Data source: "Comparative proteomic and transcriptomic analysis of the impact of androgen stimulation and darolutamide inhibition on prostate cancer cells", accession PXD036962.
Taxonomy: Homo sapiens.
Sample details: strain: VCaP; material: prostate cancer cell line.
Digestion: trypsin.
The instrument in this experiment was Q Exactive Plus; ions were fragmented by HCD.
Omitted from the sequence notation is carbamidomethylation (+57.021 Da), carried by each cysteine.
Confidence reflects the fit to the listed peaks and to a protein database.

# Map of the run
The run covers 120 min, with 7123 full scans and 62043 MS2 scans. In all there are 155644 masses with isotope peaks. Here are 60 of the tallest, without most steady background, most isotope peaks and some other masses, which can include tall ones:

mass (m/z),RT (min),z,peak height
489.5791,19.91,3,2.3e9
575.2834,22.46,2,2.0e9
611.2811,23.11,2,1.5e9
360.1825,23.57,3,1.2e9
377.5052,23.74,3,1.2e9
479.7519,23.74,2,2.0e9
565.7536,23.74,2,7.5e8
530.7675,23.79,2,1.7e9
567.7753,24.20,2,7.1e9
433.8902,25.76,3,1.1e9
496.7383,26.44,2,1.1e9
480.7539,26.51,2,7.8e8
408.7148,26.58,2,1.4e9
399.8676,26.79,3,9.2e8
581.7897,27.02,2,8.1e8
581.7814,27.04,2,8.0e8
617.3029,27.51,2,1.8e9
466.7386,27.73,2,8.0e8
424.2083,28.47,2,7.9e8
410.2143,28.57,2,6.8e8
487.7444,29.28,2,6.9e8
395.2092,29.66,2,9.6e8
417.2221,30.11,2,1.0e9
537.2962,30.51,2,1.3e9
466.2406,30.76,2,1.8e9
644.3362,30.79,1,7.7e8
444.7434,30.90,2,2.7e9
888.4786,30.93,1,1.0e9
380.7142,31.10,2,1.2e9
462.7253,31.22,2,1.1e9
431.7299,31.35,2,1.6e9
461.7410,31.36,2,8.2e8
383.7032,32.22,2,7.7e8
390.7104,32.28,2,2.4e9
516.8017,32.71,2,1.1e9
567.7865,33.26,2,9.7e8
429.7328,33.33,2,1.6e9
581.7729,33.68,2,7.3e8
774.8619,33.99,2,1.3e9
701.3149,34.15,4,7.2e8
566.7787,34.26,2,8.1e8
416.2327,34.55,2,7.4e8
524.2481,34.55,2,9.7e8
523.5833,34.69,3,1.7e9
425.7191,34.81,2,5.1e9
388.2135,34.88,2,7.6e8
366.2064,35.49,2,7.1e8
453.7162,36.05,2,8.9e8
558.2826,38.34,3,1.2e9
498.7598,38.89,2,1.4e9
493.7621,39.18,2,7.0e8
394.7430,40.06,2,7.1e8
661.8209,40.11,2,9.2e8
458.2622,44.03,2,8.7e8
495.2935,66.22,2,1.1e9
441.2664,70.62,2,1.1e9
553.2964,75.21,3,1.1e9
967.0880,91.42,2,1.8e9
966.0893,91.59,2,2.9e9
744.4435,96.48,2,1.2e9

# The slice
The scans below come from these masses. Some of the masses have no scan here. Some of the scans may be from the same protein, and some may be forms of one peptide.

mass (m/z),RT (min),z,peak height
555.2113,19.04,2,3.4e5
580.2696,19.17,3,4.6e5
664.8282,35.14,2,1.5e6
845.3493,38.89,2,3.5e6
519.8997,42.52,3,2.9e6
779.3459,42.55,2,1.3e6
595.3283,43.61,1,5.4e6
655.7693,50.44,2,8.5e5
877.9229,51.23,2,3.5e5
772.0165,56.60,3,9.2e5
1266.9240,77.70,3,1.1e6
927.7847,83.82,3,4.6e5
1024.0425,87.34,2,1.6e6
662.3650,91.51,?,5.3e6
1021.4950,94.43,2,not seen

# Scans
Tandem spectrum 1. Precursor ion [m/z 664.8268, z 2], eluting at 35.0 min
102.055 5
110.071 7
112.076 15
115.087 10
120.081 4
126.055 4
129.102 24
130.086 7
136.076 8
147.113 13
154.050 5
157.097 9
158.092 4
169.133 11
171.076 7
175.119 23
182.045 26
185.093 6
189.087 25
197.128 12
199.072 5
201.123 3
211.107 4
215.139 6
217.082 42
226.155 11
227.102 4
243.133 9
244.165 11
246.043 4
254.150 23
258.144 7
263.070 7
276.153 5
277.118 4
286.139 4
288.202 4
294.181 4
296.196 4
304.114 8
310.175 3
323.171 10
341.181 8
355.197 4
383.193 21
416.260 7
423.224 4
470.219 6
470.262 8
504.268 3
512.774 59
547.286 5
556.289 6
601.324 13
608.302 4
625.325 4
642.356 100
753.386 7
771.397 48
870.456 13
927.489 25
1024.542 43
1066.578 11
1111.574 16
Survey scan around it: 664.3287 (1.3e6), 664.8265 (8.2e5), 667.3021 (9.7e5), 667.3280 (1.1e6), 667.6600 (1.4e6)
Top candidate: DM(+15.99)PVVTAEPEPK
Match probability: 99%
Source protein: NK-tumor recognition protein (NKTR, P30414)
Peaks accounted for:
  129.102 y1-H2O
  870.456 y8
  147.113 y1
  226.155 y2-H2O
  1066.578 y10
  244.165 y2
  470.262 y4
  263.070 b2
  130.086 y1-NH3
  102.055 immonium E
  199.072 b2-CH4SO
  355.197 y3-H2O

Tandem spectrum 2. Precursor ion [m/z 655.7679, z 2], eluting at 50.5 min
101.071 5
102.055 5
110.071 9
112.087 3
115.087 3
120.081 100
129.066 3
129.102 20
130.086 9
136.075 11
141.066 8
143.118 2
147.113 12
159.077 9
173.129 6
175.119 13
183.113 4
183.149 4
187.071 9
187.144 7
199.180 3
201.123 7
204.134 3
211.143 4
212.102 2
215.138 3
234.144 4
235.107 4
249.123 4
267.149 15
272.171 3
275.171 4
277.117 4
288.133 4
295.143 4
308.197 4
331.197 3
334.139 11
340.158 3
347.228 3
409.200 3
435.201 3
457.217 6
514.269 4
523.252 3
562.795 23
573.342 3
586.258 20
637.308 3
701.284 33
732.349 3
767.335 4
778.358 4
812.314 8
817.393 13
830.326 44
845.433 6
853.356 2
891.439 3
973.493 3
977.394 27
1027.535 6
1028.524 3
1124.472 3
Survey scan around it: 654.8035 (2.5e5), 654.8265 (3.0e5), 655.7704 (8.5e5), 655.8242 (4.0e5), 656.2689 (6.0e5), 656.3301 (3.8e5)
Top candidate: ADFFEDEN(-17.03)GQR
Match probability: 50%
Lower-ranked matches: ADFFEDENGQ(-17.03)R [20%]
Source protein: Fatty acid CoA ligase Acsl3 (ACSL3, O95573), if the peptide is right
Fragments explained for the leading candidate:
  120.081 immonium F
  830.326 y7
  701.284 y6
  977.394 y8
  586.258 y5
  267.149 internal FF-CO
  175.119 y1
  334.139 b3
  159.077 a2
  187.071 b2
  812.314 y7-H2O
  457.217 y4
  102.055 immonium E
  101.071 immonium Q
  249.123 internal FE-CO
  295.143 internal FF
  277.117 internal FE
  1124.472 y9
  112.087 immonium R-NH3

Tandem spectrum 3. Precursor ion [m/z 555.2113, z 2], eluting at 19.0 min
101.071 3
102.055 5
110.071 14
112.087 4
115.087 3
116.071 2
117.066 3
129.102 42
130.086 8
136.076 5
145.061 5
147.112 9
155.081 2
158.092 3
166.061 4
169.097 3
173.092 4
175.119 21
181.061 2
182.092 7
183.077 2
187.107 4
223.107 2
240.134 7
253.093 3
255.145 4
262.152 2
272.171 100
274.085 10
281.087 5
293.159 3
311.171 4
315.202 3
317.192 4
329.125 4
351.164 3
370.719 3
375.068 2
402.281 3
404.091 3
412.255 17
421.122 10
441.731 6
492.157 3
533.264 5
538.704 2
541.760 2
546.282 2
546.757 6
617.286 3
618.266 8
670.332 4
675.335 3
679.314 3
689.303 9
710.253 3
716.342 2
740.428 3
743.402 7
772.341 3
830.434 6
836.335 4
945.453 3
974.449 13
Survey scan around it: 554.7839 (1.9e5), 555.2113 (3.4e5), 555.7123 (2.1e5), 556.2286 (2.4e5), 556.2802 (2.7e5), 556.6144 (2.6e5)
Top candidate: (+27.99)-NMM(+15.99)AACDPR
Match probability: 90%
Source protein: Tubulin beta-4B chain (TUBB4B, P68371) (or a close relative)
Peaks accounted for:
  272.171 y2
  175.119 y1
  274.085 b2
  421.122 b3
  689.303 y6
  618.266 y5
  836.335 y7
  255.145 y2-NH3
  112.087 immonium R-NH3
  158.092 y1-NH3
  492.157 b4
  772.341 y7-CH4SO
  404.091 b3-NH3

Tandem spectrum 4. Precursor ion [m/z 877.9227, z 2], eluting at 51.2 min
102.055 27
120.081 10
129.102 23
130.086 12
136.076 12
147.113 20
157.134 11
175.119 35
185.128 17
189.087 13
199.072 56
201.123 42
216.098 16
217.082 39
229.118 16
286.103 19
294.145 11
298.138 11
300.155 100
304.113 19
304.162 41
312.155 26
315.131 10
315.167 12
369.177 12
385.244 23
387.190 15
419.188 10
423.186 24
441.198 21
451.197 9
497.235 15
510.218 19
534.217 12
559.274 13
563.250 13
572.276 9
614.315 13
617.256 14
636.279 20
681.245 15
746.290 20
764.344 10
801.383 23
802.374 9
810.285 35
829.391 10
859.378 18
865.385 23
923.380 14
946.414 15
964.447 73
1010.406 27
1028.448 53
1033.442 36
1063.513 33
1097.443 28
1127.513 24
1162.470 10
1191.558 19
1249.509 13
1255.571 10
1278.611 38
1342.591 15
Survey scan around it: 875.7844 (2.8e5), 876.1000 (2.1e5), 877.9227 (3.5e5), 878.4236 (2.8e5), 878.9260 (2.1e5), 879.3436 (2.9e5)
Top candidate: IADISQVYTQNAEM(+15.99)R
Match probability: 99%
Source protein: Proteasome subunit alpha type-6 (PSMA6, P60900)
Peaks accounted for:
  300.155 b3
  964.447 y8-CH4SO
  1028.448 y8
  1278.611 y11-CH4SO
  175.119 y1
  1063.513 y9-CH4SO
  102.055 immonium E
  1127.513 y9
  801.383 y7-CH4SO
  865.385 y7
  636.279 y5
  185.128 b2
  387.190 internal ADIS
  315.167 internal SQV
  136.076 immonium Y
  157.134 a2
  315.131 internal NAE
  1255.571 y10
  572.276 y5-CH4SO
  451.197 y3

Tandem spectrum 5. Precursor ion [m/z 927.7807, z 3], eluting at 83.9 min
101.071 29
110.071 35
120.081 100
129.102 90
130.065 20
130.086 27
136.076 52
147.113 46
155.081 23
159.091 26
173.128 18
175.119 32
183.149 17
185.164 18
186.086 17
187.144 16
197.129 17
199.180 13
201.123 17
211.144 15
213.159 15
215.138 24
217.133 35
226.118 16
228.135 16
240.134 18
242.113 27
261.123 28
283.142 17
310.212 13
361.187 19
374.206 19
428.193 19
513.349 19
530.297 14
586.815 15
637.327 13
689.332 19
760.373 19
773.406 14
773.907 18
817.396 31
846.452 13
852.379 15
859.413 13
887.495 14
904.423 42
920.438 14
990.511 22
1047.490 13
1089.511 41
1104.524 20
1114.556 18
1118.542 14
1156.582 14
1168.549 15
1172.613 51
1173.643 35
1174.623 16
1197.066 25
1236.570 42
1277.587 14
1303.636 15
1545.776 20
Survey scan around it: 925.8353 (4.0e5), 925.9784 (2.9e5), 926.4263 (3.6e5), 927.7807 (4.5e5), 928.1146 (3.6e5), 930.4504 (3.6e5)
Top candidate: SGPFGQIFRPDN(-17.03)FVFGQSGAGNNWAK
Match probability: 35%
Source protein: Tubulin beta-4B chain (TUBB4B, P68371) (or a close relative), if the peptide is right
Peaks accounted for:
  120.081 immonium F
  129.102 y1-H2O
  147.113 y1
  904.423 y9
  1236.570 y12
  1089.511 y11
  817.396 y8
  101.071 immonium Q
  242.113 b3
  130.086 y1-NH3
  159.091 immonium W
  1197.066 y22++
  990.511 b9
  1104.524 y20++
  760.373 y7
  689.332 y6
  428.193 b5-H2O
  201.123 y2-NH3
  186.086 internal GAG
  1168.549 y21++

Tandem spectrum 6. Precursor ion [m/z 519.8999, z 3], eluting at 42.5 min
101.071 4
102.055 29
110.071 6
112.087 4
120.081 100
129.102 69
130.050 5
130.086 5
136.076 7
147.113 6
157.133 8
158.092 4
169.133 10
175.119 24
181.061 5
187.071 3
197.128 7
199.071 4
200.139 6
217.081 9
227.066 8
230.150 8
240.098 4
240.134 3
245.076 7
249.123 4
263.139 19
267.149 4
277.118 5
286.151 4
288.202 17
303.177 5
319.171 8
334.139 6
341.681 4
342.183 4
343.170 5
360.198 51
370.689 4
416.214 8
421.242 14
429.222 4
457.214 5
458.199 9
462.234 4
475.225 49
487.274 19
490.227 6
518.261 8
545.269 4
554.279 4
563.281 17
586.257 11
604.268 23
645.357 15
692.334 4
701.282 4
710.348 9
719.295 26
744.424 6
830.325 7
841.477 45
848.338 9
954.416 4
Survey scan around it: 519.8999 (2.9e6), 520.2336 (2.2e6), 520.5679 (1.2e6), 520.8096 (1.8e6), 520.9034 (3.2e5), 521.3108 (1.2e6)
Top candidate: TKADFFEDEN(+0.98)GQR
Match probability: 98%
Source protein: Fatty acid CoA ligase Acsl3 (ACSL3, O95573)
Peaks accounted for:
  120.081 immonium F
  360.198 y3
  475.225 y4
  102.055 immonium E
  719.295 y6
  175.119 y1
  604.268 y5
  563.281 b5
  586.257 y5-H2O
  848.338 y7
  458.199 y4-NH3
  710.348 b6
  217.081 internal ED-CO
  227.066 internal ED-H2O
  230.150 b2
  416.214 b4
  830.325 y7-H2O
  245.076 internal ED
  334.139 internal ADF
  200.139 internal KA
  457.214 y4-H2O
  343.170 y3-NH3
  303.177 y2
  277.118 internal FE
  158.092 y1-NH3
  701.282 y6-H2O
  249.123 internal FE-CO
  692.334 b6-H2O
  286.151 y2-NH3
  101.071 immonium Q
  954.416 b8
  112.087 immonium R-NH3
  462.234 internal KADF
  545.269 b5-H2O
  187.071 internal AD

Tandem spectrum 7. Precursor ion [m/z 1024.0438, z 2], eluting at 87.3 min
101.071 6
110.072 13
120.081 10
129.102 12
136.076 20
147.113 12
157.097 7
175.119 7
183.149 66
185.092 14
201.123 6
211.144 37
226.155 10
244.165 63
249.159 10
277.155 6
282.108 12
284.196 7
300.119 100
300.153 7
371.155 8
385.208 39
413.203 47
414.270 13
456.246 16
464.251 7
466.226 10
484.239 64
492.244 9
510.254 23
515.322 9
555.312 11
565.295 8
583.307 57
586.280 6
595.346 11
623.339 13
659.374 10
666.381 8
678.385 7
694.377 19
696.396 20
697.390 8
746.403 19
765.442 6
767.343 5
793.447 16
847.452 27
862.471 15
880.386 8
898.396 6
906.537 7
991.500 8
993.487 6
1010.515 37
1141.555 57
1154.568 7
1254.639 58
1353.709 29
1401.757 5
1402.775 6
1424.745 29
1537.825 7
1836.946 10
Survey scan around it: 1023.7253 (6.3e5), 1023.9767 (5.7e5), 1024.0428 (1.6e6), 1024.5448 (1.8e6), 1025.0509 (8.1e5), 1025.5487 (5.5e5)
Top candidate: PLPSDIAVIMYTSGSTGLPK
Match probability: 99%
Source protein: Fatty acid CoA ligase Acsl3 (ACSL3, O95573)
Peaks accounted for:
  300.119 internal PSD
  183.149 a2
  484.239 internal PSDIA
  244.165 y2
  1254.639 y12
  1141.555 y11
  583.307 internal PSDIAV
  413.203 internal LPSD
  1010.515 y10
  211.144 b2
  1353.709 y13
  1424.745 y14
  847.452 y9
  510.254 b5
  136.076 immonium Y
  694.377 b7
  746.403 y8
  793.447 b8
  185.092 internal PS
  623.339 b6
  414.270 y4
  129.102 y1-H2O
  147.113 y1
  282.108 internal PSD-H2O
  595.346 a6
  226.155 y2-H2O
  659.374 y7
  1836.946 y18
  515.322 y5
  492.244 b5-H2O
  666.381 a7
  1537.825 y15
  906.537 b9
  157.097 internal PS-CO
  284.196 internal IAV
  300.153 internal DIA
  993.487 y10-NH3

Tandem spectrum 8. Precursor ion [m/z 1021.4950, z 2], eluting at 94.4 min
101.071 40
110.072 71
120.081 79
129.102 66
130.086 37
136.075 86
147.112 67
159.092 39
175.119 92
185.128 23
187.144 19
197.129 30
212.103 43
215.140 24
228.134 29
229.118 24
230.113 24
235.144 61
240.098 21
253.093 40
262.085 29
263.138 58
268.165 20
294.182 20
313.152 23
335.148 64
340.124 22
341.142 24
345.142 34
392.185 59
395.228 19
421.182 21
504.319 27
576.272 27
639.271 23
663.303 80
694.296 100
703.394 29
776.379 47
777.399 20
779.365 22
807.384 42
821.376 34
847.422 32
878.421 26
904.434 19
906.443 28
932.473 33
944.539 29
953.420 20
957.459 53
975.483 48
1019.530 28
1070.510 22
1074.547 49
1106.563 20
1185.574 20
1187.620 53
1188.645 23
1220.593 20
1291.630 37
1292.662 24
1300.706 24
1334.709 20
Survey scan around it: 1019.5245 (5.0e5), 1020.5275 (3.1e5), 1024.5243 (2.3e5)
Top candidate: GGM(+15.99)VFELANSIVLPFDCR via the M+1 peak
Match probability: 99%
Source protein: Glutamate carboxypeptidase 2 (FOLH1, Q04609) (or a close relative)
Peaks accounted for:
  694.296 y5
  175.119 y1
  120.081 immonium F
  335.148 y2
  807.384 y6
  1291.630 y11
  821.376 b8
  262.085 b3
  906.443 y7
  1019.530 y8
  1220.593 y10
  1106.563 y9

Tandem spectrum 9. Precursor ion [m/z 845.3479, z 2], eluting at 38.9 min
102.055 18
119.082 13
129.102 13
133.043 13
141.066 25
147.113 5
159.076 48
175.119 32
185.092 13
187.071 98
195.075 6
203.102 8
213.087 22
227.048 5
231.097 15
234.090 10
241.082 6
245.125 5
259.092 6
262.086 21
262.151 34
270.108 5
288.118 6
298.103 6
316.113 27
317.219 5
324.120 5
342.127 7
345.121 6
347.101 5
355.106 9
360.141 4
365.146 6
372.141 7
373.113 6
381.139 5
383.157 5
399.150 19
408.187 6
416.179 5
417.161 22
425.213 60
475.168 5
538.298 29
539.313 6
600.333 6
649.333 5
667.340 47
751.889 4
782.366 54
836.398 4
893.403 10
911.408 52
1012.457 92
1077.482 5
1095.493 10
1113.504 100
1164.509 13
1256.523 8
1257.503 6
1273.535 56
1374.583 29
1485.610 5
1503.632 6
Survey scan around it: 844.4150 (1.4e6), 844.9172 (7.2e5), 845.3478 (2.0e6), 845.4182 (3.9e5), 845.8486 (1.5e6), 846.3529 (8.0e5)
Top candidate: GEETCTTEDEIYSR
Match probability: 99%
Source protein: Zinc finger protein 615 (ZNF615, Q8N8J6)
Peaks accounted for:
  1113.504 y9
  187.071 b2
  1012.457 y8
  425.213 y3
  1273.535 y10
  782.366 y6
  911.408 y7
  159.076 a2
  667.340 y5
  262.151 y2
  175.119 y1
  1374.583 y11
  538.298 y4
  316.113 b3
  417.161 b4
  213.087 internal ET-H2O
  262.086 internal TC
  399.150 b4-H2O
  102.055 immonium E
  231.097 internal ET
  133.043 immonium C(cam)
  185.092 internal TT-H2O
  1095.493 y9-H2O
  893.403 y7-H2O
  234.090 internal TC-CO
  203.102 internal TT
  342.127 internal EET-H2O
  298.103 b3-H2O
  259.092 internal EE
  241.082 internal EE-H2O
  408.187 y3-NH3
  288.118 a3
  1503.632 y12
  649.333 y5-H2O
  1485.610 y12-H2O
  245.125 y2-NH3
  475.168 internal TEDE
  360.141 internal EET

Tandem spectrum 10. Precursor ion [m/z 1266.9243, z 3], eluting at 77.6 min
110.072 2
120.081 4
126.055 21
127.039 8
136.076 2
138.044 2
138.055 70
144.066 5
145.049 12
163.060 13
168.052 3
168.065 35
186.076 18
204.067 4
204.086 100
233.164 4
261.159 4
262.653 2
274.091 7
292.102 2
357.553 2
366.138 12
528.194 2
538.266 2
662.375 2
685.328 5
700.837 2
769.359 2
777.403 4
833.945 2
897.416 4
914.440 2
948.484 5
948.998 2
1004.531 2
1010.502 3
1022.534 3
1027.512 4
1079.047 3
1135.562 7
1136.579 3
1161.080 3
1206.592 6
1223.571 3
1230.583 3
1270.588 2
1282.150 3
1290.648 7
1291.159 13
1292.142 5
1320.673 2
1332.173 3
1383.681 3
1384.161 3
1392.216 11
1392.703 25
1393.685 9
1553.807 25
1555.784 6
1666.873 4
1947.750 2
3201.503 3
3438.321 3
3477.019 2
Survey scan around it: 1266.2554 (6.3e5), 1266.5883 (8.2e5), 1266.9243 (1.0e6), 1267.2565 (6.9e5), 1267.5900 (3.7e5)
Top candidate: FLYNFTQIPHLAGTEQNFQLAK carrying about 1216 Da of N-glycan of unsettled composition, taking the precursor as the M+2 isotope peak
Match probability: 90%
Source protein: Glutamate carboxypeptidase 2 (FOLH1, Q04609)
Peaks accounted for:
  204.086 HexNAc oxonium
  138.055 HexNAc fragment oxonium
  168.065 HexNAc-2H2O oxonium
  1553.807 y14
  186.076 HexNAc-H2O oxonium
  1291.159 Y0++ iso1
  366.138 HexHexNAc oxonium
  1392.216 Y1++
  1290.648 Y0++
  1135.562 y10
  1206.592 y11
  685.328 b5
  144.066 HexNAc fragment oxonium
  948.484 y17++
  777.403 y14++
  261.159 b2
  1666.873 y15
  233.164 a2
  120.081 immonium F
  1027.512 b8
  897.416 b7-NH3
  1079.047 y19++
  1010.502 b8-NH3
  914.440 b7
  136.076 immonium Y
  833.945 y15++
  769.359 b6-NH3
  538.266 b4
  110.072 immonium H
  528.194 Hex2HexNAc oxonium

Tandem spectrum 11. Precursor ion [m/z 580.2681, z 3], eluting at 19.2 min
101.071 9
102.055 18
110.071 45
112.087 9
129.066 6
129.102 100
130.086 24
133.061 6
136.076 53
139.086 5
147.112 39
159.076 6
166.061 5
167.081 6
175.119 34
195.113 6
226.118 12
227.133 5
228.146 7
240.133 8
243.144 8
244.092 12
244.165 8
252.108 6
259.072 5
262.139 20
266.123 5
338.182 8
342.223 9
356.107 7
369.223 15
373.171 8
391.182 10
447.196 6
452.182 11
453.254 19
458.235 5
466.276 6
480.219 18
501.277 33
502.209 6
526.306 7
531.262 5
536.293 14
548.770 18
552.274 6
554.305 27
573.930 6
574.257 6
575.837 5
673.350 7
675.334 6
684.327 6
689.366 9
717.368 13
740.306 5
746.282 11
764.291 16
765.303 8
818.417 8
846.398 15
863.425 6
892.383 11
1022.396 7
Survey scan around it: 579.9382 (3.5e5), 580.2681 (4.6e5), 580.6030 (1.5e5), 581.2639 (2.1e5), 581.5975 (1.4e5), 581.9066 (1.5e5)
Top candidate: RAPQTYEKEEDEDK via the M+1 peak
Match probability: 99%
Source protein: AT-rich interactive domain-containing protein 1B (ARID1B, Q8NFD5)
Peaks accounted for:
  129.102 y1-H2O
  136.076 immonium Y
  147.112 y1
  554.305 b5
  130.086 y1-NH3
  262.139 y2
  453.254 b4
  102.055 immonium E
  764.291 y6
  846.398 b7
  536.293 b5-H2O
  717.368 b6
  892.383 y7
  746.282 y6-H2O
  391.182 y3
  101.071 immonium Q
  689.366 a6
  112.087 immonium R-NH3
  818.417 a7
  373.171 y3-H2O
  526.306 a5
  228.146 b2
  574.257 precursor-NH3+++
  502.209 y8-H2O++
  573.930 precursor-H2O+++
  552.274 b9++
  227.133 b4++

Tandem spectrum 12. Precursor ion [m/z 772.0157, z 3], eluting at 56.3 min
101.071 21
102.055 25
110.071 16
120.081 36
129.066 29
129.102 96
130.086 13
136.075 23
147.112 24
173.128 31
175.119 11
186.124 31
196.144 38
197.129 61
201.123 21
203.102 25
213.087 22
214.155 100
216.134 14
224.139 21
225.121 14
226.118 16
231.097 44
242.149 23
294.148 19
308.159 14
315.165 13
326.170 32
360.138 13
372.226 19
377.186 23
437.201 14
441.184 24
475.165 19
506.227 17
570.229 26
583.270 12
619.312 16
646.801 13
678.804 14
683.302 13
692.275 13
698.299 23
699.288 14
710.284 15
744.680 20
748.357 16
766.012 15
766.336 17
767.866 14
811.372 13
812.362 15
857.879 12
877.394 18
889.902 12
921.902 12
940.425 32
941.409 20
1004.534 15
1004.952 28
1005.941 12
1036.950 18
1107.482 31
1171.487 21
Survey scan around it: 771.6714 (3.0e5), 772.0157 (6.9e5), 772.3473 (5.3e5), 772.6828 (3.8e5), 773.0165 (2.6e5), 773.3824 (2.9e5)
Top candidate: QITEEDLEGKTEEEIEM(+15.99)M(+15.99)K
Match probability: 99%
Source protein: U4/U6.U5 small nuclear ribonucleoprotein 27 kDa protein (SNRNP27, Q8WVK2)
Peaks accounted for:
  214.155 a2
  129.102 y1-H2O
  326.170 b3-NH3
  940.425 b8-H2O
  1107.482 y9-CH4SO
  1004.952 y17-CH4SO++
  570.229 y4
  102.055 immonium E
  147.112 y1
  441.184 y3
  698.299 b6-H2O
  242.149 b2
  377.186 y3-CH4SO
  224.139 b2-H2O
  101.071 a1
  1171.487 y9
  475.165 internal TEED
  294.148 y2
  1036.950 y17++
  877.394 y7-CH4SO
  766.336 precursor-NH3+++
  506.227 y4-CH4SO
  619.312 y5-CH4SO
  748.357 y6-CH4SO
  812.362 y6
  766.012 precursor-H2O+++
  225.121 b2-NH3
  678.804 y11++
  699.288 b6-NH3
  646.801 y11-CH4SO++
  315.165 internal EGK
  683.302 y5
  130.086 y1-NH3
  360.138 internal TEE
  811.372 b7-H2O
  889.902 y15-CH4SO++
  583.270 b5-H2O
  921.902 y15++

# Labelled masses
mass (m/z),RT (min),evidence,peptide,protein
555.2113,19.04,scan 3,(+27.99)-NMM(+15.99)AACDPR,TUBB4B (or a close relative)
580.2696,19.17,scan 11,RAPQTYEKEEDEDK via the M+1 peak,ARID1B
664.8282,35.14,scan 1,DM(+15.99)PVVTAEPEPK,NKTR
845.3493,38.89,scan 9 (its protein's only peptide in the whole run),GEETCTTEDEIYSR,ZNF615 (rests on one peptide)
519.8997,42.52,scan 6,TKADFFEDEN(+0.98)GQR,ACSL3
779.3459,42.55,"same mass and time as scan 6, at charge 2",TKADFFEDEN(+0.98)GQR,ACSL3
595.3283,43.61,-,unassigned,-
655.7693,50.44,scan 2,ADFFEDEN(-17.03)GQR (uncertain),"ACSL3, if the peptide is right"
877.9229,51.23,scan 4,IADISQVYTQNAEM(+15.99)R,PSMA6
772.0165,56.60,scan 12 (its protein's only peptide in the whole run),QITEEDLEGKTEEEIEM(+15.99)M(+15.99)K,SNRNP27 (rests on one peptide)
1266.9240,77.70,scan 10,"FLYNFTQIPHLAGTEQNFQLAK carrying about 1216 Da of N-glycan of unsettled composition, taking the precursor as the M+2 isotope peak",FOLH1
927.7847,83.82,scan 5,SGPFGQIFRPDN(-17.03)FVFGQSGAGNNWAK (only a guess),"TUBB4B (or a close relative), if the peptide is right"
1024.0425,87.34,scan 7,PLPSDIAVIMYTSGSTGLPK,ACSL3
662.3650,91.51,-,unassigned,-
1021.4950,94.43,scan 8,GGM(+15.99)VFELANSIVLPFDCR via the M+1 peak,FOLH1 (or a close relative)

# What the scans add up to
- Scans 6 and 7: 2 peptides of Fatty acid CoA ligase Acsl3 (ACSL3, O95573). These scans cover residues 276-295 and 546-558 of its 720 residues. Scan 2 may belong here too.
- Scans 8 and 10: 2 peptides of Glutamate carboxypeptidase 2 (FOLH1, Q04609). These scans cover residues 73-94 and 581-598 of its 750 residues. 1 of the peptides could also come from a close relative.